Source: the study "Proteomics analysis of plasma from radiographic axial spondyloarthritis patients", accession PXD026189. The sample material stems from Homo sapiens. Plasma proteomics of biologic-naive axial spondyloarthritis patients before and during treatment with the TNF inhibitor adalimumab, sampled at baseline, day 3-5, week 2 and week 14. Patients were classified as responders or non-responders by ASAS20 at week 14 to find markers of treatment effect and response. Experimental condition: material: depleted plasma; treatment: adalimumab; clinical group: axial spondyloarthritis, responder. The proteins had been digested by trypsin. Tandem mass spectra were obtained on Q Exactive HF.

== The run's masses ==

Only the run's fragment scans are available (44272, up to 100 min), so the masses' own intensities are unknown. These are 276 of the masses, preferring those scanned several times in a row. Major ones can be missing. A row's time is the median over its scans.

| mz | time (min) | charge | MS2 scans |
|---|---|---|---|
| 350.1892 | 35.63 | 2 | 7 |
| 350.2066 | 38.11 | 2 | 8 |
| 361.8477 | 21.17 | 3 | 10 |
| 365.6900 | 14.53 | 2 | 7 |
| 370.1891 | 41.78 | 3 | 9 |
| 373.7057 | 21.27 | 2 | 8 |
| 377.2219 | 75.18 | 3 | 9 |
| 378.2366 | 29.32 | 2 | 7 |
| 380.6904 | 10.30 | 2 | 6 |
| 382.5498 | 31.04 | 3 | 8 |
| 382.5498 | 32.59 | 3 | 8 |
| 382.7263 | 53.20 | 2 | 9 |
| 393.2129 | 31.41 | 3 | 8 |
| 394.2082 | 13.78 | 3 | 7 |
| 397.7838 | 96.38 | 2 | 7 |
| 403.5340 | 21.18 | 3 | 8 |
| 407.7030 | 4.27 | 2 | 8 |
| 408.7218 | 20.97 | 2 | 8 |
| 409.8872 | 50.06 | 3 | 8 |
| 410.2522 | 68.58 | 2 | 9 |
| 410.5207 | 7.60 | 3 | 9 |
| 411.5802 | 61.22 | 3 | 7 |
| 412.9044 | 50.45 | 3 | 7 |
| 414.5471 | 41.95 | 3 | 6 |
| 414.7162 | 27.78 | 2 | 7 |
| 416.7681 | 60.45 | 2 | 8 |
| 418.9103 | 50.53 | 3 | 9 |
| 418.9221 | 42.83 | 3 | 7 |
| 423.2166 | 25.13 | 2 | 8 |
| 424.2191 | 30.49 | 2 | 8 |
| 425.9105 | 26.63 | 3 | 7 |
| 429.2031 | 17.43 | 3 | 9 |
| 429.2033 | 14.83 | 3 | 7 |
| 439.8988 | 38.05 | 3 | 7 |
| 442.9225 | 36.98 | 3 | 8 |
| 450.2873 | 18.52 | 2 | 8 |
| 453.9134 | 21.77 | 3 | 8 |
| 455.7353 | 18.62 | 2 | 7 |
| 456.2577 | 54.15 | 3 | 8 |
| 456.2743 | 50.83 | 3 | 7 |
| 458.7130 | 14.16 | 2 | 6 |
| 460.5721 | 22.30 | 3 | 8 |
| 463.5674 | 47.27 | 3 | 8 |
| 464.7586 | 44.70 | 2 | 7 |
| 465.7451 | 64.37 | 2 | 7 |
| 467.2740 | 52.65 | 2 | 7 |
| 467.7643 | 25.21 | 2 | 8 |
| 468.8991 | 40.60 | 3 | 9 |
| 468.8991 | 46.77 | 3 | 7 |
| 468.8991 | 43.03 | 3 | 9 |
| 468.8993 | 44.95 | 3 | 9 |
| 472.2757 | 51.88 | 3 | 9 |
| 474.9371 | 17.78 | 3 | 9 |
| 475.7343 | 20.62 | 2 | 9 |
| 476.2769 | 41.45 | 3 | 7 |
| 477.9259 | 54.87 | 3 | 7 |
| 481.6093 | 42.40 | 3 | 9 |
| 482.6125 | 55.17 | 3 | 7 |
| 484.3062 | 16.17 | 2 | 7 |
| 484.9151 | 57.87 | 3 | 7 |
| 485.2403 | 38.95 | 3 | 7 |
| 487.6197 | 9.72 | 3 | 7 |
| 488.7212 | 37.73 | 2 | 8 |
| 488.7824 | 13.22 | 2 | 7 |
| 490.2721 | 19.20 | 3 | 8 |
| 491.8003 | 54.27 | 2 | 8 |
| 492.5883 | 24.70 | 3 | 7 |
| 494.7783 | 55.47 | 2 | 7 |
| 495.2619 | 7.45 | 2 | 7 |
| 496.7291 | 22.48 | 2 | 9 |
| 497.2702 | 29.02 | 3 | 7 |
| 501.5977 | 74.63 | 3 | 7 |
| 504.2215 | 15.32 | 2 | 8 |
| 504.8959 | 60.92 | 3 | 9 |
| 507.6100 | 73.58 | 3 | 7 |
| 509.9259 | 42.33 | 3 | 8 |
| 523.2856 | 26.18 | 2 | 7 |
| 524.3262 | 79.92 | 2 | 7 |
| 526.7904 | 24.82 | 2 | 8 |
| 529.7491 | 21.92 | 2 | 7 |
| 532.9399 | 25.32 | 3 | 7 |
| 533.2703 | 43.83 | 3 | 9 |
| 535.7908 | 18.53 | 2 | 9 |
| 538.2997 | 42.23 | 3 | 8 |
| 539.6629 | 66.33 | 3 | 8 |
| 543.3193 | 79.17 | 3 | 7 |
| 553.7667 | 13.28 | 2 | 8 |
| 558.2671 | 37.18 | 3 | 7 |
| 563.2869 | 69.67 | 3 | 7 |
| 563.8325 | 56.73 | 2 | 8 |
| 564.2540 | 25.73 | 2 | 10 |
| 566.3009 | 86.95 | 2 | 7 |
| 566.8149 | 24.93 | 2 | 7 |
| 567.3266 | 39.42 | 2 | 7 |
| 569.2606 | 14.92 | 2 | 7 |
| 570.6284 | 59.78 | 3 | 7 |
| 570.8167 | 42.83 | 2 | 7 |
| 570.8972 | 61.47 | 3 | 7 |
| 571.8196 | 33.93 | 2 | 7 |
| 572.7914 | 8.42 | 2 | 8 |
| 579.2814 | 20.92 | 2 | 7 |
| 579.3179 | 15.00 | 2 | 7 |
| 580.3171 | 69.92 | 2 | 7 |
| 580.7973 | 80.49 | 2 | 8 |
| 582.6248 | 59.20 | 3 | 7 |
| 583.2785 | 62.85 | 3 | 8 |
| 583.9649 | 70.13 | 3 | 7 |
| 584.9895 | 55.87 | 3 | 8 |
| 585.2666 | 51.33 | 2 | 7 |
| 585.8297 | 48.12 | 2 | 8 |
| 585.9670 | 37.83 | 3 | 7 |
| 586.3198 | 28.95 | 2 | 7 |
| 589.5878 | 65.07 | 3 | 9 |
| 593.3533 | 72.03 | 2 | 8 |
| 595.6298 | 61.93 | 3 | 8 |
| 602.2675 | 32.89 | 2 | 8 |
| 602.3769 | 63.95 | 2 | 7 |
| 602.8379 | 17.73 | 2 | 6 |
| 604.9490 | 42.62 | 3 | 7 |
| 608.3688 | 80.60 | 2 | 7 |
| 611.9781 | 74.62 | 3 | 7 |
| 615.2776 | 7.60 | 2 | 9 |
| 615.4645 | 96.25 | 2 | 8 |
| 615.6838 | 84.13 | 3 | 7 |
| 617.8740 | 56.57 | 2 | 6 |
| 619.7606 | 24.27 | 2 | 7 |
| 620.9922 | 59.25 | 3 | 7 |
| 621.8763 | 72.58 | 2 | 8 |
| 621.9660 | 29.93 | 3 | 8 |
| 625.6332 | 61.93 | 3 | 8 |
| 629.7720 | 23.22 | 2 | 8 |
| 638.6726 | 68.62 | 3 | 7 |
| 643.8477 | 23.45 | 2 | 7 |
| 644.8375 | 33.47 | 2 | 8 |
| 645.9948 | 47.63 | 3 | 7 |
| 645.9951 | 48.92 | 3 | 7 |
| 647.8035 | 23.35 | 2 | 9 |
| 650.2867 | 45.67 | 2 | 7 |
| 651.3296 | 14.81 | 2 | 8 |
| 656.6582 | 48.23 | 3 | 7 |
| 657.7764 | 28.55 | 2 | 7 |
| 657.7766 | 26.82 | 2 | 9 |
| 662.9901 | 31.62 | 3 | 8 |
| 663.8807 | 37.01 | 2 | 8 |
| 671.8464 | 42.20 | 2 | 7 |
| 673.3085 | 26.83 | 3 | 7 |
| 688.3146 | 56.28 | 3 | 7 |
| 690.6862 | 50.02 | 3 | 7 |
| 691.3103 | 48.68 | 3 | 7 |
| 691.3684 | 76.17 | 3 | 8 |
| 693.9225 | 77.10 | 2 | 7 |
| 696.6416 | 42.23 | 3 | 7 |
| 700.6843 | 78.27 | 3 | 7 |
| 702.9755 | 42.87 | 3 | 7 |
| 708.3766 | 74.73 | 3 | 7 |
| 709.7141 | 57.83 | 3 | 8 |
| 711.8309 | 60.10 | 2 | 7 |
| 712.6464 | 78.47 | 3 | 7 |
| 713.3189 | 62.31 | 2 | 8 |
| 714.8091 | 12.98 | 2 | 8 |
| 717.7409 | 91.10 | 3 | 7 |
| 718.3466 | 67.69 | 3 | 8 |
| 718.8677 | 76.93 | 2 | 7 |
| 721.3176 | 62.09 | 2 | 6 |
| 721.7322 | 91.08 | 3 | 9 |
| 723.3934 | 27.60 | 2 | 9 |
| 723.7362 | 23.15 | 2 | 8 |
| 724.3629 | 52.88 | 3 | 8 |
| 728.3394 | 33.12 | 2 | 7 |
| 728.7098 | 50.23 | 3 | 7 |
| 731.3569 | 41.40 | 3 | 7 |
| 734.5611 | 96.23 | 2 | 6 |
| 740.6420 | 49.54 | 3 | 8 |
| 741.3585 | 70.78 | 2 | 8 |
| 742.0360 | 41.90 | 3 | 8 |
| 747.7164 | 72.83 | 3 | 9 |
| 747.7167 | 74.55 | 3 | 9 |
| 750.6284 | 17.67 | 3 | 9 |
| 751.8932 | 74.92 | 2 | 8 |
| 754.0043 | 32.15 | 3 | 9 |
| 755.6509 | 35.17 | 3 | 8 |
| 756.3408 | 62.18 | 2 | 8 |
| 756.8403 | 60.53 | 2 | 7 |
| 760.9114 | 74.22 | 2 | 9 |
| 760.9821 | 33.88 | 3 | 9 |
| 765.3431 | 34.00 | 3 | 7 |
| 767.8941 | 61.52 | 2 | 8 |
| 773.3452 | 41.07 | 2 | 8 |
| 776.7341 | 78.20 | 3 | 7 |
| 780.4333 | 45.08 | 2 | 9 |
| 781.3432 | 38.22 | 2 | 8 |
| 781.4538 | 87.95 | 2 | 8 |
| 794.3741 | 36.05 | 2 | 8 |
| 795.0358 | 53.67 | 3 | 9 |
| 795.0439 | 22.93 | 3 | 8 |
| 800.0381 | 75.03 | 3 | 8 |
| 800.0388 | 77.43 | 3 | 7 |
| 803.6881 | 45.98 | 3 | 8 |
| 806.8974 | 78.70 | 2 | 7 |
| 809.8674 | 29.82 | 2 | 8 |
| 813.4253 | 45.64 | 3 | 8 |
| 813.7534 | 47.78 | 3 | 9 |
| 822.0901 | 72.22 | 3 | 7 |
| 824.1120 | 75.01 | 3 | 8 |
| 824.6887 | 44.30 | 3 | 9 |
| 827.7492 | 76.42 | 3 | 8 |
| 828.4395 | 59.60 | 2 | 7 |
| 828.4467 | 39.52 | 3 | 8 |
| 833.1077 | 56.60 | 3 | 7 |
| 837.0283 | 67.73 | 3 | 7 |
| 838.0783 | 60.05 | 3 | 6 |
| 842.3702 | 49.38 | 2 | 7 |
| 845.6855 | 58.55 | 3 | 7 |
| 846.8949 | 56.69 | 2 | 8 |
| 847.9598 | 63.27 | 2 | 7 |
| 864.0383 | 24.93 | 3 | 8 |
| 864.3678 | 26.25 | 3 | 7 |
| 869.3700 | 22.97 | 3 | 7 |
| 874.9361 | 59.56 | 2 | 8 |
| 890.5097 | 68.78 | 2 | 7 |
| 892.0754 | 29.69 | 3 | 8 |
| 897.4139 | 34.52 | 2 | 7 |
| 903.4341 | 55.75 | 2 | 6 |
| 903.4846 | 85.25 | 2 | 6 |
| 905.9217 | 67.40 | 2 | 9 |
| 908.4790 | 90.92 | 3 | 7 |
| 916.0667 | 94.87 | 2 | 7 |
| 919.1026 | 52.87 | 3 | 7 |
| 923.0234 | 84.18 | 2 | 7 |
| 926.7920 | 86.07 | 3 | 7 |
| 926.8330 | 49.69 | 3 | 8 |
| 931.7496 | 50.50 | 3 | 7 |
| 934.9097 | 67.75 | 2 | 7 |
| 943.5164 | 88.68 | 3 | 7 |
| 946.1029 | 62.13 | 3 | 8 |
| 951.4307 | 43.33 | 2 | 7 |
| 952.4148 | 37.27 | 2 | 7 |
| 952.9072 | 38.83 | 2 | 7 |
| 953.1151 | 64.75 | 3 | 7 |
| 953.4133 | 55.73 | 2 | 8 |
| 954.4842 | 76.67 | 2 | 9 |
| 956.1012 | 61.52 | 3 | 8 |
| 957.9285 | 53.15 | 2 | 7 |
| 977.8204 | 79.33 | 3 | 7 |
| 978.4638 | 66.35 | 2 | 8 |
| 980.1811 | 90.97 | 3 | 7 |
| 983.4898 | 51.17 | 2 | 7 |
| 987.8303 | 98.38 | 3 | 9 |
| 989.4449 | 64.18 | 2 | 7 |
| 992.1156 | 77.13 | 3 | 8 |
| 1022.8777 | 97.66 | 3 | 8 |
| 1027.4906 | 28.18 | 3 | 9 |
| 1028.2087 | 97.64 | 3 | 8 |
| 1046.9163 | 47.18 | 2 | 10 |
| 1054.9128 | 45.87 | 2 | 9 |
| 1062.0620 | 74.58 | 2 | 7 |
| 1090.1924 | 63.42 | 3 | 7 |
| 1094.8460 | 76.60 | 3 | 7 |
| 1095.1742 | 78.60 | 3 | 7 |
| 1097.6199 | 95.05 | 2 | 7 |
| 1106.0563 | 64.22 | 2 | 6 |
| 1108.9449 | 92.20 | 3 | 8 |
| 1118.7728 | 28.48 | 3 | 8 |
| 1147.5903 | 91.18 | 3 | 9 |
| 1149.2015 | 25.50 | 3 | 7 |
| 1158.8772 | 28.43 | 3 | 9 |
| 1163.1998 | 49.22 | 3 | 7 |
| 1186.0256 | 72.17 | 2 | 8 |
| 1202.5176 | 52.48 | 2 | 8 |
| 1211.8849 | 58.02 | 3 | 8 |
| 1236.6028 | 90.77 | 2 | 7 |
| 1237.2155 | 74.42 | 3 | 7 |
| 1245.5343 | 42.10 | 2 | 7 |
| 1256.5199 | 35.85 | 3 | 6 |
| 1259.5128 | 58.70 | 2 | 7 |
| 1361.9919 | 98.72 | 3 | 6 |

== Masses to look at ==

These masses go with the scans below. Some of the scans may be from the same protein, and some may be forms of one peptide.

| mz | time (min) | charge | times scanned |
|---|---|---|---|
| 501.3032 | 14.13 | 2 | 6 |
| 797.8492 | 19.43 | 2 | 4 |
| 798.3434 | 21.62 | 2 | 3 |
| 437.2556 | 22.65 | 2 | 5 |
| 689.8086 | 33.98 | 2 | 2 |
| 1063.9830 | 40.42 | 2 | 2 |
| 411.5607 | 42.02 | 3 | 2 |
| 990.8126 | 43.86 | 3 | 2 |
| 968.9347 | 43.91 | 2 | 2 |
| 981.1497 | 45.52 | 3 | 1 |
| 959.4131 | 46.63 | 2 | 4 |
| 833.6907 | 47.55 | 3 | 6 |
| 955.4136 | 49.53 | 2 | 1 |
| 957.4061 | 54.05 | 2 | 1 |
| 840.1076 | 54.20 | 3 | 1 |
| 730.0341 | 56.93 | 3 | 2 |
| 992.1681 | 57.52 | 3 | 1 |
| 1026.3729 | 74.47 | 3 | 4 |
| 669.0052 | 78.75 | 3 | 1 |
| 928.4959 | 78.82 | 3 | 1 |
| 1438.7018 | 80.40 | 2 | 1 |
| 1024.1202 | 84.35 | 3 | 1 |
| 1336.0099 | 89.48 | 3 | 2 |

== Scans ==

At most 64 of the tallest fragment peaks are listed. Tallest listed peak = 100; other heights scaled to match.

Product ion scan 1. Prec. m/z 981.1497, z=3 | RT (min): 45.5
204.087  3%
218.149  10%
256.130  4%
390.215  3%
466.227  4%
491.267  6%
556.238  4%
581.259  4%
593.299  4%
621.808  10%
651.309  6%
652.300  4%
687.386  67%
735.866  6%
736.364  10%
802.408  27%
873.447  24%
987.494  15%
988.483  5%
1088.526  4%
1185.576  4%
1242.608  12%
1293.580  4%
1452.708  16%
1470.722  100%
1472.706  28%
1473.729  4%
Fragment matches: none made
Leading candidate: no peptide assigned

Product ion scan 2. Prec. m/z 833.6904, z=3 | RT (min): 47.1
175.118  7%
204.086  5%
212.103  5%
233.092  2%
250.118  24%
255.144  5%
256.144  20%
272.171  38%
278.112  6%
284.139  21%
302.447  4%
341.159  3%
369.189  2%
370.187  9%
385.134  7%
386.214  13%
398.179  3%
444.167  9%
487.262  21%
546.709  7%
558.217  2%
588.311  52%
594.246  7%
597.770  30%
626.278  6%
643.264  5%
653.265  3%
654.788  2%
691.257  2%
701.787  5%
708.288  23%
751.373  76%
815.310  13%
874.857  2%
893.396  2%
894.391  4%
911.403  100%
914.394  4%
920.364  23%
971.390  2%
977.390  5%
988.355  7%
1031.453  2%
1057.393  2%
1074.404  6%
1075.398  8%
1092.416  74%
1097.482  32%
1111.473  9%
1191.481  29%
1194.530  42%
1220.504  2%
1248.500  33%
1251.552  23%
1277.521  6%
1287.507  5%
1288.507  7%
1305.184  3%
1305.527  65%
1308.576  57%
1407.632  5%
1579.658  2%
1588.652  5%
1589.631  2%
Fragment matches: 175.118 -> y1 +R, 272.171 -> y2 +P, 386.214 -> y3 +N, 487.262 -> y4 +T, 588.311 -> y5 +T, 751.373 -> y6 +Y, 911.403 -> y7 +C[Carbamidomethyl], 1097.482 -> y8 +W, 1194.530 -> y9 +P, 597.770 -> y9²⁺, 1251.552 -> y10 +G, 626.278 -> y10²⁺, 1308.576 -> y11 +G, 654.788 -> y11²⁺, 1407.632 -> y12 +V, 1031.453 -> y18²⁺, 1111.473 -> y19²⁺ +C[Carbamidomethyl], 278.112 -> b2 +NY, 594.246 -> b4 +C[Carbamidomethyl]R, 708.288 -> b5 +N, 920.364 -> b7 +PD, 977.390 -> b8 +G, 1092.416 -> b9 +D, 546.709 -> b9²⁺, 1191.481 -> b10 +V, 1248.500 -> b11 +G, 1305.527 -> b12 +G, 653.265 -> b12²⁺, 701.787 -> b13²⁺ +P, 1588.652 -> b14 +W, 874.857 -> b15²⁺ +C[Carbamidomethyl], 255.144 -> y2-NH3, 369.189 -> y3-NH3, 893.396 -> y7-H2O, 691.257 -> b5-NH3, 1074.404 -> b9-H2O, 1075.398 -> b9-NH3, 1287.507 -> b12-H2O, 1288.507 -> b12-NH3, 250.118 -> a2, 1220.504 -> a11, 1277.521 -> a12, 212.103 -> internal NP, 256.144 -> internal PW-CO, 284.139 -> internal PW, 341.159 -> internal GPW, 385.134 -> internal PDGD, 398.179 -> internal GGPW, 444.167 -> internal PWC[Carbamidomethyl]
Leading candidate: NYC[Carbamidomethyl]RNPDGDVGGPWC[Carbamidomethyl]YTTNPR - confident
From: Plasminogen (PLG, P00747)

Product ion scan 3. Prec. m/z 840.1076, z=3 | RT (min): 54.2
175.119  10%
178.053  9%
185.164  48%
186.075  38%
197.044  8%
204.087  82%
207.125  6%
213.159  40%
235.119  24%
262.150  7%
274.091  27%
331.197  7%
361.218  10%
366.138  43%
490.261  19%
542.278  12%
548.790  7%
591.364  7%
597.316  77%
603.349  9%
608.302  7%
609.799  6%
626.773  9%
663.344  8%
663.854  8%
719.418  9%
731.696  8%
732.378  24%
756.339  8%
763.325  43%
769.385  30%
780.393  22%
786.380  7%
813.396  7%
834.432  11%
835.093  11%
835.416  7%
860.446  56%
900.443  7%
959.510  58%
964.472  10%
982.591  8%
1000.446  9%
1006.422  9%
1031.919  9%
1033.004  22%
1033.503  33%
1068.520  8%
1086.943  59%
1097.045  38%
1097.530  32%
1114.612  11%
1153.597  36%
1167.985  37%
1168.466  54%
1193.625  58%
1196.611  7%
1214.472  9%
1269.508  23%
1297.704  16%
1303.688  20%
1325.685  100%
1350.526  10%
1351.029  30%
Fragment matches: 175.119 -> y1 +R, 262.150 -> y2 +S, 361.218 -> y3 +V, 490.261 -> y4 +E, 603.349 -> y5 +I, 732.378 -> y6 +E, 860.446 -> y7 +Q, 959.510 -> y8 +V, 548.790 -> y9²⁺ +H, 1193.625 -> y10 +P, 597.316 -> y10²⁺, 786.380 -> y13²⁺ +NLE[Cation:Na], 900.443 -> y15²⁺ +EV, 964.472 -> y16²⁺ +Q, 1033.004 -> y17²⁺ +H, 1068.520 -> y18²⁺ +A, 1097.045 -> y19²⁺ +G, 731.696 -> y19³⁺, 1153.597 -> y20²⁺ +L, 769.385 -> y20³⁺, 213.159 -> b2 +VI, 591.364 -> b6, 719.418 -> b7 +Q, 1325.685 -> b12, 663.344 -> b12²⁺, 780.393 -> b14²⁺ +PH, 185.164 -> a2, 834.432 -> prec-NH3³⁺, 207.125 -> internal PH-CO, 235.119 -> internal PH, 1033.503 -> y17²⁺ iso1
Leading candidate: VILGAHQEVNLEPHVQEIEVSR + a sodium ion in place of a proton (+21.982 Da) (site open) - fairly confident
From: Plasminogen (PLG, P00747)

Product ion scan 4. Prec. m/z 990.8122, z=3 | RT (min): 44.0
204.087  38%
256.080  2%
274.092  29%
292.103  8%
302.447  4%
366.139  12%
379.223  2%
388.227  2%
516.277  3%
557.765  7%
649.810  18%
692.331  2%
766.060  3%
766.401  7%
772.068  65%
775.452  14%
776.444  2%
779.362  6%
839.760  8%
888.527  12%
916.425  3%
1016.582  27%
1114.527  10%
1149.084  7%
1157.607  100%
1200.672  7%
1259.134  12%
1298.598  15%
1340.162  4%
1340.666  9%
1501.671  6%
Fragment matches: none made
Leading candidate: unknown

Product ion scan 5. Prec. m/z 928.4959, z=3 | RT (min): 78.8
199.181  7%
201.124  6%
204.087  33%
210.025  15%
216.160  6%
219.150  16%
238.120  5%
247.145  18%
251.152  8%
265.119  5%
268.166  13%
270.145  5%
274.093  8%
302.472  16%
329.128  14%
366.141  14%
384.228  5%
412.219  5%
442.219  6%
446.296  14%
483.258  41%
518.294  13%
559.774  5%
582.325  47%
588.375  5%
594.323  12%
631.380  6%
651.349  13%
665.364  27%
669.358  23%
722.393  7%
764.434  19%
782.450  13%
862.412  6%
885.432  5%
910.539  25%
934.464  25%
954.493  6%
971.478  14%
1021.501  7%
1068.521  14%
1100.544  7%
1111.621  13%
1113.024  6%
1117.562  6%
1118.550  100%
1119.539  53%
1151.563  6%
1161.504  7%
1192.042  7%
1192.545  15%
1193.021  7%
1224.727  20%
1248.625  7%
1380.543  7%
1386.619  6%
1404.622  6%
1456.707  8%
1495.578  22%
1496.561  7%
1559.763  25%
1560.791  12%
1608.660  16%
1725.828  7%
Fragment matches: 722.393 -> y6, 934.464 -> y8 +PN[Deamidated], 1021.501 -> y9 +S, 1118.550 -> y10 +P, 559.774 -> y10²⁺, 1559.763 -> y14, 201.124 -> b2 +LS, 1111.621 -> b11, 1224.727 -> b12 +I, 1100.544 -> y10-H2O, 270.145 -> b3-H2O, 268.166 -> internal PAV, 329.128 -> internal PAC[Carbamidomethyl]
Leading candidate: LSSPAVITDKVIPAC[Carbamidomethyl]LPSPN[Deamidated]YVVADR - fairly confident
From: Plasminogen (PLG, P00747)

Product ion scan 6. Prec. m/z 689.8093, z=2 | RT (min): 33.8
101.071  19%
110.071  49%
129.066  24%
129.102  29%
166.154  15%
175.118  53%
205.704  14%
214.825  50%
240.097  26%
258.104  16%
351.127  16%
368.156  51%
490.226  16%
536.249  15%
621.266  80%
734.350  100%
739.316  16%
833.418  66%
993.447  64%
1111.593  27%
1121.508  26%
Fragment matches: 175.118 -> y1 +R, 490.226 -> y4 +AEN[Deamidated], 621.266 -> y5 +M, 734.350 -> y6 +I, 833.418 -> y7 +V, 993.447 -> y8 +C[Carbamidomethyl], 1121.508 -> y9 +Q, 240.097 -> b2-H2O, 368.156 -> b3-H2O, 101.071 -> immonium Q
Leading candidate: EQQC[Carbamidomethyl]VIMAEN[Deamidated]R - confident
From: Plasminogen (PLG, P00747) (or a close relative)

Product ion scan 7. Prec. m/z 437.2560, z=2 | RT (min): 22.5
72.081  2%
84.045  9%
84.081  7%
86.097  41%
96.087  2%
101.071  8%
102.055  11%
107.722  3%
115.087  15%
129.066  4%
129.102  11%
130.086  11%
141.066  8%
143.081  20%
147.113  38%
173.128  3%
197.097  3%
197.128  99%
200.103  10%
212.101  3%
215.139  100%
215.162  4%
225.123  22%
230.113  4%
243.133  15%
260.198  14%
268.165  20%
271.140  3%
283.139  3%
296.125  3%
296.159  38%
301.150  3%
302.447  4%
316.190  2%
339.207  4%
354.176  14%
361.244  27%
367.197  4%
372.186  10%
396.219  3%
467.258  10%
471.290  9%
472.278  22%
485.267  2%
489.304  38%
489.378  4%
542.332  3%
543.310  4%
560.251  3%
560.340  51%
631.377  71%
Fragment matches: 147.113 -> y1 +K, 260.198 -> y2 +I, 361.244 -> y3 +T, 489.304 -> y4 +Q, 560.340 -> y5 +A, 631.377 -> y6 +A, 316.190 -> y6²⁺, 243.133 -> b2 +EL, 129.102 -> y1-H2O, 130.086 -> y1-NH3, 471.290 -> y4-H2O, 472.278 -> y4-NH3, 542.332 -> y5-H2O, 543.310 -> y5-NH3, 225.123 -> b2-H2O, 296.159 -> b3-H2O, 367.197 -> b4-H2O, 102.055 -> a1, 215.139 -> a2, 115.087 -> internal AA-CO, 143.081 -> internal AA, 200.103 -> internal AQ, 212.101 -> internal QT-H2O, 230.113 -> internal QT, 271.140 -> internal AAQ, 283.139 -> internal AQT-H2O, 301.150 -> internal AQT, 372.186 -> internal AAQT, 84.045 -> immonium E-H2O, 84.081 -> immonium K-NH3, 86.097 -> immonium L/I, 101.071 -> immonium Q
Leading candidate: ELAAQTIK - fairly confident
From: Inter-alpha-trypsin inhibitor heavy chain H1 (ITIH1, P19827)

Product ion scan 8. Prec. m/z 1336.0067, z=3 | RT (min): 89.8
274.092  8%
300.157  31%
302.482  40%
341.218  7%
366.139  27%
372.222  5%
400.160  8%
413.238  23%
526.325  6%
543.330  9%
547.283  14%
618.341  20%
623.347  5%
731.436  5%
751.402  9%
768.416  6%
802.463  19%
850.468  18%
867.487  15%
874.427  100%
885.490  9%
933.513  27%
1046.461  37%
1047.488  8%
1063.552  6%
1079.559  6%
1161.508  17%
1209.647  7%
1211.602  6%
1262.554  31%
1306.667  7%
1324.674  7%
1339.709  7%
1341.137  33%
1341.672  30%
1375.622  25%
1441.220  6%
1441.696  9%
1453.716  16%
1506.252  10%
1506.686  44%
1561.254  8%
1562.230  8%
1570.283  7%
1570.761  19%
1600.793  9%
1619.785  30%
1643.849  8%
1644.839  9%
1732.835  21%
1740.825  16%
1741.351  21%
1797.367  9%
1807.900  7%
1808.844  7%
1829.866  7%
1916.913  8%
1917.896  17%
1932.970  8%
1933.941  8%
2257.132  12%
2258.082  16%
Fragment matches: 547.283 -> y5, 874.427 -> y8 +PTE, 1046.461 -> y10 +GD, 1161.508 -> y11 +D, 1262.554 -> y12 +T, 1375.622 -> y13 +L, 1506.686 -> y14 +M, 1619.785 -> y15 +I, 1732.835 -> y16 +L, 1932.970 -> y18 +SI, 1341.672 -> y25²⁺, 1441.696 -> y27²⁺ +SL, 1506.252 -> y28²⁺ +E, 1570.283 -> y29²⁺ +Q, 1740.825 -> y32²⁺ +NQV, 1797.367 -> y33²⁺ +L, 300.157 -> b3 +GIE, 413.238 -> b4 +I, 526.325 -> b5 +L, 768.416 -> b7 +NQ, 867.487 -> b8 +V, 1561.254 -> y29-H2O²⁺, 623.347 -> b6-NH3, 751.402 -> b7-NH3, 850.468 -> b8-NH3, 2257.132 -> b21-NH3, 341.218 -> internal ILN
Leading candidate: GIEILNQVQESLPELSN[Deamidated]HASILIMLTDGDPTEGVTDR - tentative; or GIEILNQVQ[Deamidated]ESLPELSNHASILIMLTDGDPTEGVTDR - tentative
Localization is not certain.
From: Inter-alpha-trypsin inhibitor heavy chain H1 (ITIH1, P19827), if the peptide is right

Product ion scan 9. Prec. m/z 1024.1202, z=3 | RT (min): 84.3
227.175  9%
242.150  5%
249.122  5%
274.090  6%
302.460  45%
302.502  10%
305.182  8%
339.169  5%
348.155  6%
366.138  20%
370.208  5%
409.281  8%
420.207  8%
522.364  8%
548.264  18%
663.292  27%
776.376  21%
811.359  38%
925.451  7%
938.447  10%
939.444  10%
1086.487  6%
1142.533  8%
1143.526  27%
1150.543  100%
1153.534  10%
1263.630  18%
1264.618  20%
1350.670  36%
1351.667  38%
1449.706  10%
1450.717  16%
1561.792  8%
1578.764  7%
Fragment matches: 305.182 -> y3 +SAK, 420.207 -> y4 +D, 548.264 -> y6 +GA, 663.292 -> y7 +N[Deamidated], 776.376 -> y8 +L, 939.444 -> y9 +Y, 1143.526 -> y11 +GF, 348.155 -> b3-H2O
Leading candidate: YTTFEYPNTISFSC[Carbamidomethyl]NTGFYLN[Deamidated]GADSAK picked at isotope +1 - leaning; or YTTFEYPNTISFSC[Carbamidomethyl]N[Deamidated]TGFYLN[Deamidated]GADSAK - doubtful; or YTTFEYPN[Deamidated]TISFSC[Carbamidomethyl]NTGFYLN[Deamidated]GADSAK - doubtful
From: Beta-2-glycoprotein 1 (APOH, P02749)

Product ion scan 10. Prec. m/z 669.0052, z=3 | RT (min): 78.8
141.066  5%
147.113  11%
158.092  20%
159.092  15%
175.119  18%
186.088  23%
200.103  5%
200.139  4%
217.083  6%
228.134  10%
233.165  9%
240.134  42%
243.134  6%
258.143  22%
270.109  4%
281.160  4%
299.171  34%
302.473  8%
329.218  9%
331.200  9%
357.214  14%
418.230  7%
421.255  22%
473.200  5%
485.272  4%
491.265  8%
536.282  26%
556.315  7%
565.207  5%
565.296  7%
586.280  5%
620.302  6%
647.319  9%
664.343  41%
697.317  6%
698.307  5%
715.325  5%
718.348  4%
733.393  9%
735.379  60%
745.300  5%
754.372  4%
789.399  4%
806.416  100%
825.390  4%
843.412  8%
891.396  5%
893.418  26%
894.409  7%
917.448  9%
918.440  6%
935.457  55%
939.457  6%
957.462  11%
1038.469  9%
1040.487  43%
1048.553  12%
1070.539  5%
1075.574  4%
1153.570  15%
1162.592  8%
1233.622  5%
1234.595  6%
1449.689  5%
Fragment matches: 175.119 -> y1 +R, 421.255 -> y3 +FV, 536.282 -> y4 +D, 664.343 -> y5 +Q, 735.379 -> y6 +A, 806.416 -> y7 +A, 935.457 -> y8 +Q[Deamidated], 1048.553 -> y9 +L, 1162.592 -> y10 +N, 1233.622 -> y11 +A, 1449.689 -> y13 +SE, 258.143 -> b3 +GSL, 357.214 -> b4 +V, 485.272 -> b5 +Q, 556.315 -> b6 +A, 843.412 -> b9 +SEA, 957.462 -> b10 +N, 1070.539 -> b11 +L, 158.092 -> y1-NH3, 647.319 -> y5-NH3, 718.348 -> y6-NH3, 789.399 -> y7-NH3, 917.448 -> y8-H2O, 918.440 -> y8-NH3, 240.134 -> b3-H2O, 754.372 -> b8-H2O, 939.457 -> b10-H2O, 329.218 -> a4, 186.088 -> internal AN, 200.103 -> internal QA, 200.139 -> internal VQ-CO, 217.083 -> internal SE, 228.134 -> internal VQ, 243.134 -> internal LQ[Deamidated], 299.171 -> internal VQA
Leading candidate: GSLVQASEANLQ[Deamidated]AAQDFVR - confident
From: Inter-alpha-trypsin inhibitor heavy chain H1 (ITIH1, P19827)

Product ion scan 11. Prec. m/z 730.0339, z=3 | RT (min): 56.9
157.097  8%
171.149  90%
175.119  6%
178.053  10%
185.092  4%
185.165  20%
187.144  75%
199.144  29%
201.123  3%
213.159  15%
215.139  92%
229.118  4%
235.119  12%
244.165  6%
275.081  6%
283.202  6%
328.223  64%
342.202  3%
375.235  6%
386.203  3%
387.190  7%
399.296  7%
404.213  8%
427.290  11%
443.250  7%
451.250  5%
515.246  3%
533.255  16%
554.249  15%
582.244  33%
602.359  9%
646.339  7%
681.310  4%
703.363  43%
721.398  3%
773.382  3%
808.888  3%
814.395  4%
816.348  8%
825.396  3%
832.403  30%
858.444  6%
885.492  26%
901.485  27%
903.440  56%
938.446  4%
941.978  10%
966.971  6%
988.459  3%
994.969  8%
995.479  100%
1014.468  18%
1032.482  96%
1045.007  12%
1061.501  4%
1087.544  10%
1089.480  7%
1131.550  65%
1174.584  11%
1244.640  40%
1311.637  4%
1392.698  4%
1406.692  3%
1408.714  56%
Fragment matches: 175.119 -> y1 +R, 375.235 -> y3 +SL, 602.359 -> y5 +QV, 885.492 -> y7 +PW, 443.250 -> y7²⁺, 1174.584 -> y9 +SW[Oxidation], 1311.637 -> y10 +H, 1408.714 -> y11 +P, 773.382 -> y12²⁺ +H, 858.444 -> y14²⁺ +VA, 938.446 -> y15²⁺ +C[Carbamidomethyl], 966.971 -> y16²⁺ +G, 995.479 -> y17²⁺ +G, 1045.007 -> y18²⁺ +V, 199.144 -> b2 +VV, 386.203 -> y6-NH3²⁺, 171.149 -> a2, 275.081 -> internal GGC[Carbamidomethyl]
Leading candidate: VVGGC[Carbamidomethyl]VAHPHSW[Oxidation]PWQVSLR - tentative; or VVGGC[Carbamidomethyl]VAHPHSWPW[Oxidation]QVSLR - doubtful
Localization is not certain.
From: Plasminogen (PLG, P00747), if the peptide is right

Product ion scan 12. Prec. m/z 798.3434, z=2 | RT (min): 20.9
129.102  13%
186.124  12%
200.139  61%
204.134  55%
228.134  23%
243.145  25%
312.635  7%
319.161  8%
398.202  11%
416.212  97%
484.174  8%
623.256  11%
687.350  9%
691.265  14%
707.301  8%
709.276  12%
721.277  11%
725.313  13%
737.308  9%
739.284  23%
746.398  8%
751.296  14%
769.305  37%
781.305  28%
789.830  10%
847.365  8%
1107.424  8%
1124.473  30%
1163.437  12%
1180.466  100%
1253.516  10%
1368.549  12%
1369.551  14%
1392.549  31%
Fragment matches: 204.134 -> y2 +GK, 319.161 -> y3 +D, 416.212 -> y4 +P, 687.350 -> y6 +RN[Deamidated], 847.365 -> y7 +C[Carbamidomethyl], 1124.473 -> y9 +NY, 1253.516 -> y10 +E, 1368.549 -> y11 +D, 228.134 -> b2 +NL, 1180.466 -> b9, 1392.549 -> b11 +PD, 129.102 -> y1-H2O, 186.124 -> y2-H2O, 398.202 -> y4-H2O, 1163.437 -> b9-NH3, 200.139 -> a2, 789.830 -> prec-NH3²⁺, 1369.551 -> y11 iso1
Leading candidate: NLDENYC[Carbamidomethyl]RN[Deamidated]PDGK - confident
From: Plasminogen (PLG, P00747)

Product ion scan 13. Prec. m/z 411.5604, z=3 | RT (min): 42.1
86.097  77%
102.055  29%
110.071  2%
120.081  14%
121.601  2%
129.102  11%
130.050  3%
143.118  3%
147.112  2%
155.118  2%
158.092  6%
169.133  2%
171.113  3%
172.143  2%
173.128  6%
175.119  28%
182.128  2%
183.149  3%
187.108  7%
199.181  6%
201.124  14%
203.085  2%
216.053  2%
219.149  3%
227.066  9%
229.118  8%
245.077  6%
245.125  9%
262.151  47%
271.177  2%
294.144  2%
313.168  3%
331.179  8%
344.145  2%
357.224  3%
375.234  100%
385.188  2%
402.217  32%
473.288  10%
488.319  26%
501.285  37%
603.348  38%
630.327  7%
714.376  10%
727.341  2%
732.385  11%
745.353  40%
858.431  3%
Fragment matches: 175.119 -> y1 +R, 262.151 -> y2 +S, 375.234 -> y3 +I, 488.319 -> y4 +I, 603.348 -> y5 +D, 732.385 -> y6 +E, 331.179 -> b3 +KAM, 402.217 -> b4 +A, 501.285 -> b5 +V, 630.327 -> b6 +E, 745.353 -> b7 +D, 858.431 -> b8 +I, 158.092 -> y1-NH3, 245.125 -> y2-NH3, 357.224 -> y3-H2O, 714.376 -> y6-H2O, 182.128 -> b2-H2O, 313.168 -> b3-H2O, 385.188 -> b4-NH3, 727.341 -> b7-H2O, 172.143 -> a2, 473.288 -> a5, 143.118 -> internal AV-CO, 171.113 -> internal AV, 173.128 -> internal IS-CO, 201.124 -> internal IS, 203.085 -> internal AM, 227.066 -> internal ED-H2O, 229.118 -> internal VE, 245.077 -> internal ED, 344.145 -> internal VED, 86.097 -> immonium L/I, 102.055 -> immonium E
Leading candidate: KAMAVEDIISR - confident
From: Complement component C8 alpha chain (C8A, P07357)

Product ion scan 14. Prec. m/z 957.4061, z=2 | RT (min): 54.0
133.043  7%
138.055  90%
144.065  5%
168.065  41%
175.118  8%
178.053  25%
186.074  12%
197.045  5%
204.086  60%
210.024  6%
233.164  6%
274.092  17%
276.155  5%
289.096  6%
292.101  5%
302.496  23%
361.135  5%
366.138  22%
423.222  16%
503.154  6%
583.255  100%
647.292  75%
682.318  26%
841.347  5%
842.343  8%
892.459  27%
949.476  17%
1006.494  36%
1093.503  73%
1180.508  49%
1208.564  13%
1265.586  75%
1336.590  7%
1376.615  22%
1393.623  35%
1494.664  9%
Fragment matches: 276.155 -> y2 +EK, 423.222 -> y3 +F, 583.255 -> y4 +C[Carbamidomethyl], 682.318 -> y5 +V, 892.459 -> y7 +PL, 949.476 -> y8 +G, 1006.494 -> y9 +G, 1208.564 -> y11 +DS, 1265.586 -> y12 +G, 1393.623 -> y13 +Q, 361.135 -> b4, 1376.615 -> y13-NH3, 503.154 -> b5-H2O, 289.096 -> internal C[Carbamidomethyl]Q, 133.043 -> immonium C(cam)
Leading candidate: GTDSC[Carbamidomethyl]QGDSGGPLVC[Carbamidomethyl]FEK - confident
From: Plasminogen (PLG, P00747) (or a close relative)
Probably mixed in: FLC[Carbamidomethyl]TGGVSPYADPNTC[Carbamidomethyl]R [z=2] - 175.118 -> y1, 647.292 -> y5, 1180.508 -> y10, 1336.590 -> y12, 1494.664 -> y14

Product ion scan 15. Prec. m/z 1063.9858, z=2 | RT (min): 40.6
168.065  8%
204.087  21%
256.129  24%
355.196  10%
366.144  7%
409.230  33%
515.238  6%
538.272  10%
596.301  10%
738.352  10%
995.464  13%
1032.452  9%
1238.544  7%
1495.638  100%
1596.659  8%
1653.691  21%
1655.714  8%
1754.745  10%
Fragment matches: 409.230 -> y3 +PHR, 538.272 -> y4 +E, 738.352 -> y6 +AQ[Deamidated], 995.464 -> y8 +WA, 1238.544 -> y10 +QD, 1495.638 -> y12 +PC[Carbamidomethyl], 1596.659 -> y13 +T, 1653.691 -> y14 +G, 1754.745 -> y15 +T, 256.129 -> b3-H2O, 355.196 -> b4-H2O
Leading candidate: ATTVTGTPC[Carbamidomethyl]QDWAAQ[Deamidated]EPHR - fairly confident
From: Plasminogen (PLG, P00747)

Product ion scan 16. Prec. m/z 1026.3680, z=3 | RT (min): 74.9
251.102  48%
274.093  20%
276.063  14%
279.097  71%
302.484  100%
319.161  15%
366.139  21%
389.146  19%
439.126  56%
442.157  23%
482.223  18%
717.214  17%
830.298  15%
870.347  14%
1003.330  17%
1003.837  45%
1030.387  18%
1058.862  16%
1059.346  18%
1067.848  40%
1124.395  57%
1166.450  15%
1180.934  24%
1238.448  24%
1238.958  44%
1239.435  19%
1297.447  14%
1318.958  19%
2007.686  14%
Fragment matches: 319.161 -> y3 +DGK, 482.223 -> y4 +Y, 870.347 -> y8, 1030.387 -> y9 +C[Carbamidomethyl], 1003.330 -> y16²⁺, 1067.848 -> y17²⁺ +E, 1124.395 -> y18²⁺ +L, 1180.934 -> y19²⁺ +I, 1238.448 -> y20²⁺ +D, 279.097 -> b2 +YD, 442.157 -> b3 +Y, 717.214 -> b5 +C[Carbamidomethyl]D, 830.298 -> b6 +I, 1058.862 -> y17-H2O²⁺, 1059.346 -> y17-NH3²⁺, 251.102 -> a2, 276.063 -> internal C[Carbamidomethyl]D, 389.146 -> internal C[Carbamidomethyl]DI, 439.126 -> internal DYC[Carbamidomethyl], 1238.958 -> y20²⁺ iso1
Leading candidate: YDYC[Carbamidomethyl]DILEC[Carbamidomethyl]EEEC[Carbamidomethyl]MHC[Carbamidomethyl]SGEN[Deamidated]YDGK - fairly confident
From: Plasminogen (PLG, P00747)

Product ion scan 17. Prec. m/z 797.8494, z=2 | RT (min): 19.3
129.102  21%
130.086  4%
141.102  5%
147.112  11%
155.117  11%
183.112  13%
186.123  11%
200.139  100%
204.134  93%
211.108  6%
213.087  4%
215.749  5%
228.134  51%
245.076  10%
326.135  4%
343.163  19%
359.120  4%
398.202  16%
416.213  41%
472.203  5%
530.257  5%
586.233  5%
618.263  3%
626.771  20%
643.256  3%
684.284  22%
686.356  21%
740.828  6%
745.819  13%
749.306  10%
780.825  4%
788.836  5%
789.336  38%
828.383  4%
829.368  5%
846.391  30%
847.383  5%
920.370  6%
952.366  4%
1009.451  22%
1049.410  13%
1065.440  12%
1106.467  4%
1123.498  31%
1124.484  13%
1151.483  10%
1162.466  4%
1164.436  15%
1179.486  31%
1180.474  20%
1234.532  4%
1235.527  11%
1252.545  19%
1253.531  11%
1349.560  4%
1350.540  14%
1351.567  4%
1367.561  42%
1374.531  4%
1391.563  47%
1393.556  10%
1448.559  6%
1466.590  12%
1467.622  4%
Relative to scan 12, the neutral mass is about 0.99 Da lighter. Shared peaks include that scan's b2, y2 and y4. Moved by the same mass: scan 12's b9 to 1179.486, b11 to 1391.563, y6 to 686.356, y7 to 846.391, y9 to 1123.498.
Fragment matches: 147.112 -> y1 +K, 204.134 -> y2 +G, 416.213 -> y4 +PD, 530.257 -> y5 +N, 686.356 -> y6 +R, 846.391 -> y7 +C[Carbamidomethyl], 1009.451 -> y8 +Y, 1123.498 -> y9 +N, 1252.545 -> y10 +E, 626.771 -> y10²⁺, 1367.561 -> y11 +D, 684.284 -> y11²⁺, 740.828 -> y12²⁺ +L, 228.134 -> b2 +NL, 343.163 -> b3 +D, 472.203 -> b4 +E, 749.306 -> b6 +NY, 1065.440 -> b8 +C[Carbamidomethyl]R, 1179.486 -> b9 +N, 1391.563 -> b11 +PD, 129.102 -> y1-H2O, 130.086 -> y1-NH3, 186.123 -> y2-H2O, 398.202 -> y4-H2O, 828.383 -> y7-H2O, 829.368 -> y7-NH3, 1106.467 -> y9-NH3, 1234.532 -> y10-H2O, 618.263 -> y10-NH3²⁺, 1349.560 -> y11-H2O, 1350.540 -> y11-NH3, 211.108 -> b2-NH3, 326.135 -> b3-NH3, 1162.466 -> b9-NH3, 1374.531 -> b11-NH3, 200.139 -> a2, 1151.483 -> a9, 788.836 -> prec-H2O²⁺, 789.336 -> prec-NH3²⁺, 213.087 -> internal PD, 245.076 -> internal DE, 359.120 -> internal DEN
Leading candidate: NLDENYC[Carbamidomethyl]RNPDGK - confident
From: Plasminogen (PLG, P00747)

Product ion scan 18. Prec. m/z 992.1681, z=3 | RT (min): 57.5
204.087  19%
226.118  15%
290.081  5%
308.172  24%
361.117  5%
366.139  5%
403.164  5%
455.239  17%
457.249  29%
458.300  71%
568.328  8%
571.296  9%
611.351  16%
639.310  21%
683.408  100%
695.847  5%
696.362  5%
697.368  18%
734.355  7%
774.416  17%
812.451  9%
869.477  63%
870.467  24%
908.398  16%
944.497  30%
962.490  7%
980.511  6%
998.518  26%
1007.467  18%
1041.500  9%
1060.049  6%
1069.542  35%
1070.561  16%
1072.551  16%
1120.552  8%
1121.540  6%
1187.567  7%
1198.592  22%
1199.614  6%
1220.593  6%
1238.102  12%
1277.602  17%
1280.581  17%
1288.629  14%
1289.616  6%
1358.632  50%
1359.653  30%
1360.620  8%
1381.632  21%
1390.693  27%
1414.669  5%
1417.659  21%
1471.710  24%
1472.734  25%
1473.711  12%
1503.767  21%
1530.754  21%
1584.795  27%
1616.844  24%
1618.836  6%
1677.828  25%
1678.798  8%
Fragment matches: 458.300 -> y4, 683.408 -> y6 +PQ, 812.451 -> y7 +E, 869.477 -> y8 +G, 998.518 -> y9 +E, 1069.542 -> y10 +A, 1198.592 -> y11 +E, 1358.632 -> y12 +C[Carbamidomethyl], 1471.710 -> y13 +L, 1584.795 -> y14 +L, 611.351 -> b6, 774.416 -> b7 +Y, 962.490 -> b9 +ST, 1220.593 -> b12 +GSN, 1277.602 -> b13 +G, 639.310 -> b13²⁺, 1390.693 -> b14 +I, 695.847 -> b14²⁺, 1503.767 -> b15 +L, 1616.844 -> b16 +L, 1414.669 -> b27²⁺, 980.511 -> y9-H2O, 944.497 -> b9-H2O, 226.118 -> internal PQ, 290.081 -> internal C[Carbamidomethyl]E, 361.117 -> internal C[Carbamidomethyl]EA, 403.164 -> internal LC[Carbamidomethyl]E
Leading candidate: KPQSAVYSTGSNGILLC[Carbamidomethyl]EAEGEPQPTIK - confident
From: Neural cell adhesion molecule L1-like protein (CHL1, O00533)

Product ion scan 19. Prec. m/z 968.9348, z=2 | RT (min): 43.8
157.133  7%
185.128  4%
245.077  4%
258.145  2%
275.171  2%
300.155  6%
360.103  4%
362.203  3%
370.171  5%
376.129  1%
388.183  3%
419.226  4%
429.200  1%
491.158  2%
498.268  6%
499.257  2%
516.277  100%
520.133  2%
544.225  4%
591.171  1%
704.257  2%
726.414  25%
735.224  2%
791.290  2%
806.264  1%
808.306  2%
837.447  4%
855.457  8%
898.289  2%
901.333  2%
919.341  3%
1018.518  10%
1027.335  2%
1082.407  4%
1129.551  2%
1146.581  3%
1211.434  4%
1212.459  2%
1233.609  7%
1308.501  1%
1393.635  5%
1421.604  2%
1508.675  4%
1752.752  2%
Fragment matches: 275.171 -> y2 +QK, 362.203 -> y3 +S, 419.226 -> y4 +G, 516.277 -> y5 +P, 726.414 -> y7 +PI, 855.457 -> y8 +E, 1018.518 -> y9 +Y, 1146.581 -> y10 +Q, 1233.609 -> y11 +S, 1393.635 -> y12 +C[Carbamidomethyl], 1508.675 -> y13 +D, 1752.752 -> y15 +DE, 185.128 -> b2 +AI, 300.155 -> b3 +D, 429.200 -> b4 +E, 544.225 -> b5 +D, 704.257 -> b6 +C[Carbamidomethyl], 791.290 -> b7 +S, 919.341 -> b8 +Q, 1082.407 -> b9 +Y, 1308.501 -> b11 +EP, 1421.604 -> b12 +I, 258.145 -> y2-NH3, 498.268 -> y5-H2O, 499.257 -> y5-NH3, 837.447 -> y8-H2O, 1129.551 -> y10-NH3, 901.333 -> b8-H2O, 157.133 -> a2, 245.077 -> internal DE, 360.103 -> internal DED, 370.171 -> internal PGSQ, 376.129 -> internal C[Carbamidomethyl]SQ, 491.158 -> internal DC[Carbamidomethyl]SQ, 520.133 -> internal DEDC[Carbamidomethyl]
Leading candidate: AIDEDC[Carbamidomethyl]SQYEPIPGSQK - confident
From: Complement component C8 alpha chain (C8A, P07357)

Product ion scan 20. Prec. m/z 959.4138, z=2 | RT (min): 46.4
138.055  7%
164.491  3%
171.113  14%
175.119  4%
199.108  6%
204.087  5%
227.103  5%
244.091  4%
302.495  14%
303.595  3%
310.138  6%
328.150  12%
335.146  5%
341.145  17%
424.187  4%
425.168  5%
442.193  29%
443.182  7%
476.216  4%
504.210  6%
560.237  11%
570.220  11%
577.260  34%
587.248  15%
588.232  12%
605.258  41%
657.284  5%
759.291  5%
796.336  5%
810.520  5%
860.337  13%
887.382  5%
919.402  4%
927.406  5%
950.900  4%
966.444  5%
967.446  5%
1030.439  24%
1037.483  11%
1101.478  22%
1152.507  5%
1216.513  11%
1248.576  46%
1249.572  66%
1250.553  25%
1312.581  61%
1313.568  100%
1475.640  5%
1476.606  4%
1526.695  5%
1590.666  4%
Fragment matches: 175.119 -> y1 +R, 335.146 -> y2 +C[Carbamidomethyl], 759.291 -> y5 +M[Oxidation]NY, 860.337 -> y6 +T, 1030.439 -> y8 +GL, 1101.478 -> y9 +A, 1216.513 -> y10 +N[Deamidated], 1313.568 -> y11 +P, 657.284 -> y11²⁺, 1476.606 -> y12 +Y, 1590.666 -> y13 +N, 199.108 -> b2 +TP, 328.150 -> b3 +E, 442.193 -> b4 +N, 605.258 -> b5 +Y, 796.336 -> y6-CH4SO, 966.444 -> y8-CH4SO, 1037.483 -> y9-CH4SO, 1152.507 -> y10-CH4SO, 310.138 -> b3-H2O, 424.187 -> b4-H2O, 425.168 -> b4-NH3, 587.248 -> b5-H2O, 588.232 -> b5-NH3, 171.113 -> a2, 577.260 -> a5, 927.406 -> prec-CH4SO²⁺, 950.900 -> prec-NH3²⁺, 227.103 -> internal PE, 244.091 -> internal EN, 341.145 -> internal PEN, 476.216 -> internal LTM[Oxidation]N, 504.210 -> internal PENY, 967.446 -> y8-CH4SO iso1
Leading candidate: TPENYPN[Deamidated]AGLTM[Oxidation]NYC[Carbamidomethyl]R - confident
From: Plasminogen (PLG, P00747)

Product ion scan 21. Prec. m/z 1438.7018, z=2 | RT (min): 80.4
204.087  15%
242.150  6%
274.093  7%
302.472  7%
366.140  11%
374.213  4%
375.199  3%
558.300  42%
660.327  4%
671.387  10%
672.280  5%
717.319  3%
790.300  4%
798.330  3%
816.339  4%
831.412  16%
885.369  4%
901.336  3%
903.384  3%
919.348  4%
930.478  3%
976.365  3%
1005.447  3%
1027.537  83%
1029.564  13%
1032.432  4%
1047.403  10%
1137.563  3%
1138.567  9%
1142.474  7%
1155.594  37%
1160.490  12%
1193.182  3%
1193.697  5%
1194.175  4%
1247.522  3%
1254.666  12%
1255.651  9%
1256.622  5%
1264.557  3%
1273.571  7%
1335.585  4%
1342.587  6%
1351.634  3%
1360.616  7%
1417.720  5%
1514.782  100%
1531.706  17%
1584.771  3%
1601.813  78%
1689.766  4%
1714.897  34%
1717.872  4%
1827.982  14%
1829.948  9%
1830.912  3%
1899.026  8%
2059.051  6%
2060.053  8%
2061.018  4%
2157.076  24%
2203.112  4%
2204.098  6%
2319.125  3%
Fragment matches: 374.213 -> y4, 558.300 -> y6 +PS, 671.387 -> y7 +L, 831.412 -> y8 +C[Carbamidomethyl], 930.478 -> y9 +V, 1027.537 -> y10 +P, 1155.594 -> y11 +Q, 1254.666 -> y12 +V, 1417.720 -> y13 +Y, 1514.782 -> y14 +P, 1601.813 -> y15 +S, 1714.897 -> y16 +L, 1827.982 -> y17 +L, 1899.026 -> y18 +A, 2059.051 -> y19 +C[Carbamidomethyl], 2203.112 -> y21 +GS, 242.150 -> b2 +LQ, 672.280 -> b6, 816.339 -> b8 +GS, 976.365 -> b9 +C[Carbamidomethyl], 1047.403 -> b10 +A, 1160.490 -> b11 +L, 1273.571 -> b12 +L, 1360.616 -> b13 +S, 1138.567 -> y11-NH3, 1584.771 -> y15-NH3, 798.330 -> b8-H2O, 1142.474 -> b11-H2O, 1342.587 -> b13-H2O, 2060.053 -> y19 iso1, 2204.098 -> y21 iso1
Leading candidate: LQEDADGSC[Carbamidomethyl]ALLSPYVQPVC[Carbamidomethyl]LPSGAAR picked at isotope +2 - fairly confident

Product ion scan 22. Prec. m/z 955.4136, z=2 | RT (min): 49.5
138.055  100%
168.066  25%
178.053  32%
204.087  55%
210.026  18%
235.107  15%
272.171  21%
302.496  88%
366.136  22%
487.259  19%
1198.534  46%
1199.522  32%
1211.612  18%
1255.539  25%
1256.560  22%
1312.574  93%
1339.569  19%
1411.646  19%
Fragment matches: 272.171 -> y2 +PR, 487.259 -> y4 +TN, 1198.534 -> y9, 1255.539 -> y10 +G, 1312.574 -> y11 +G, 1411.646 -> y12 +V, 366.136 -> b4-H2O
Leading candidate: NPDGDVGGPW[Trp->Kynurenin]C[Carbamidomethyl]YTTNPR - doubtful
From: Plasminogen (PLG, P00747), if the peptide is right

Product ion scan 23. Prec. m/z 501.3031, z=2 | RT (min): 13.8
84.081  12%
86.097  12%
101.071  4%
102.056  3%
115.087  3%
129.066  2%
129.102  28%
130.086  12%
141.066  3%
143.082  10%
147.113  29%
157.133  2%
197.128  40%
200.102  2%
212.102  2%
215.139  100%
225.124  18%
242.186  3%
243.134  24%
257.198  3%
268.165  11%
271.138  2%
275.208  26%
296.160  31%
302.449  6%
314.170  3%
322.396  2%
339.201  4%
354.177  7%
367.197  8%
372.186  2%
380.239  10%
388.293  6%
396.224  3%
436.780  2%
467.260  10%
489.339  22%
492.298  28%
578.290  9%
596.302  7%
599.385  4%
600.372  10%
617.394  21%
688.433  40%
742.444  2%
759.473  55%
Compared with scan 7, this peptide measures about 128.09 Da heavier. Recurring here: scan 7's b2 and y1. Moved by the same mass: that scan's y2 to 388.293 (y3 here), y3 to 489.339 (y4 here), y4 to 617.394 (y5 here), y5 to 688.433 (y6 here), y6 to 759.473 (y7 here).
Fragment matches: 147.113 -> y1 +K, 275.208 -> y2 +K, 388.293 -> y3 +I, 489.339 -> y4 +T, 617.394 -> y5 +Q, 688.433 -> y6 +A, 759.473 -> y7 +A, 380.239 -> y7²⁺, 436.780 -> y8²⁺ +L, 243.134 -> b2 +EL, 314.170 -> b3 +A, 129.102 -> y1-H2O, 130.086 -> y1-NH3, 257.198 -> y2-H2O, 599.385 -> y5-H2O, 600.372 -> y5-NH3, 742.444 -> y7-NH3, 225.124 -> b2-H2O, 296.160 -> b3-H2O, 367.197 -> b4-H2O, 596.302 -> b6-H2O, 102.056 -> a1, 215.139 -> a2, 492.298 -> prec-H2O²⁺, 115.087 -> internal AA-CO, 143.082 -> internal AA, 200.102 -> internal AQ, 242.186 -> internal IK, 271.138 -> internal AAQ, 372.186 -> internal AAQT, 84.081 -> immonium K-NH3, 86.097 -> immonium L/I, 101.071 -> immonium Q
Leading candidate: ELAAQTIKK - confident
From: Inter-alpha-trypsin inhibitor heavy chain H1 (ITIH1, P19827)

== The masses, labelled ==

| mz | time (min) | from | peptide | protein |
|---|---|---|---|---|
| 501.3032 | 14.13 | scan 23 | ELAAQTIKK | ITIH1 |
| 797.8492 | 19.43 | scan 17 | NLDENYC[Carbamidomethyl]RNPDGK | PLG |
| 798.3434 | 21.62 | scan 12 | NLDENYC[Carbamidomethyl]RN[Deamidated]PDGK | PLG |
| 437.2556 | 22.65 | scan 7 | ELAAQTIK | ITIH1 |
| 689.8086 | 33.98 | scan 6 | EQQC[Carbamidomethyl]VIMAEN[Deamidated]R | PLG (or a close relative) |
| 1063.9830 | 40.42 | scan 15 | ATTVTGTPC[Carbamidomethyl]QDWAAQ[Deamidated]EPHR | PLG |
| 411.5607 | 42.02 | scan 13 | KAMAVEDIISR | C8A |
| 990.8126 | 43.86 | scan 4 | no label | - |
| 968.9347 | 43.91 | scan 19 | AIDEDC[Carbamidomethyl]SQYEPIPGSQK | C8A |
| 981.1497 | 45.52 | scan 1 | no label | - |
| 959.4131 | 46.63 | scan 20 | TPENYPN[Deamidated]AGLTM[Oxidation]NYC[Carbamidomethyl]R | PLG |
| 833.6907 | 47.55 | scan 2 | NYC[Carbamidomethyl]RNPDGDVGGPWC[Carbamidomethyl]YTTNPR | PLG |
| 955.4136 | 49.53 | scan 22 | NPDGDVGGPW[Trp->Kynurenin]C[Carbamidomethyl]YTTNPR (only a guess) | PLG, if the peptide is right |
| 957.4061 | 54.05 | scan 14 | GTDSC[Carbamidomethyl]QGDSGGPLVC[Carbamidomethyl]FEK | PLG (or a close relative) |
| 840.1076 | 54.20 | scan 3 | VILGAHQEVNLEPHVQEIEVSR + a sodium ion in place of a proton (+21.982 Da) (site open) | PLG |
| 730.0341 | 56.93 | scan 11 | VVGGC[Carbamidomethyl]VAHPHSW[Oxidation]PWQVSLR (only a guess) | PLG, if the peptide is right |
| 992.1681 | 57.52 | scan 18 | KPQSAVYSTGSNGILLC[Carbamidomethyl]EAEGEPQPTIK | CHL1 |
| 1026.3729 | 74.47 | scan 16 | YDYC[Carbamidomethyl]DILEC[Carbamidomethyl]EEEC[Carbamidomethyl]MHC[Carbamidomethyl]SGEN[Deamidated]YDGK | PLG |
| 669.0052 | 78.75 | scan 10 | GSLVQASEANLQ[Deamidated]AAQDFVR | ITIH1 |
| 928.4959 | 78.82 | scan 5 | LSSPAVITDKVIPAC[Carbamidomethyl]LPSPN[Deamidated]YVVADR | PLG |
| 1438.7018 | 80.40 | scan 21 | LQEDADGSC[Carbamidomethyl]ALLSPYVQPVC[Carbamidomethyl]LPSGAAR picked at isotope +2 | - |
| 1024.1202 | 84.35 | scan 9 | YTTFEYPNTISFSC[Carbamidomethyl]NTGFYLN[Deamidated]GADSAK picked at isotope +1 (modification uncertain) | APOH |
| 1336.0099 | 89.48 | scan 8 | GIEILNQVQESLPELSN[Deamidated]HASILIMLTDGDPTEGVTDR (only a guess) | ITIH1, if the peptide is right |

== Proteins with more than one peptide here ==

- Scans 2, 3, 5, 6, 12, 14, 15, 16, 17 and 20: 9 peptides of Plasminogen (PLG, P00747). These scans cover residues 70-80, 173-196, 318-330, 412-427, 494-512, 529-549, 635-656, 671-696 and 752-769 of its 810 residues. 2 of the peptides could also come from a close relative. Scans 11 and 22 may belong here too.
- Scans 7, 10 and 23: 3 peptides of Inter-alpha-trypsin inhibitor heavy chain H1 (ITIH1, P19827). These scans cover residues 215-223 and 342-360 of its 911 residues. Scan 8 may belong here too.
- Scans 13 and 19: 2 peptides of Complement component C8 alpha chain (C8A, P07357). These scans cover residues 135-151 and 412-422 of its 584 residues.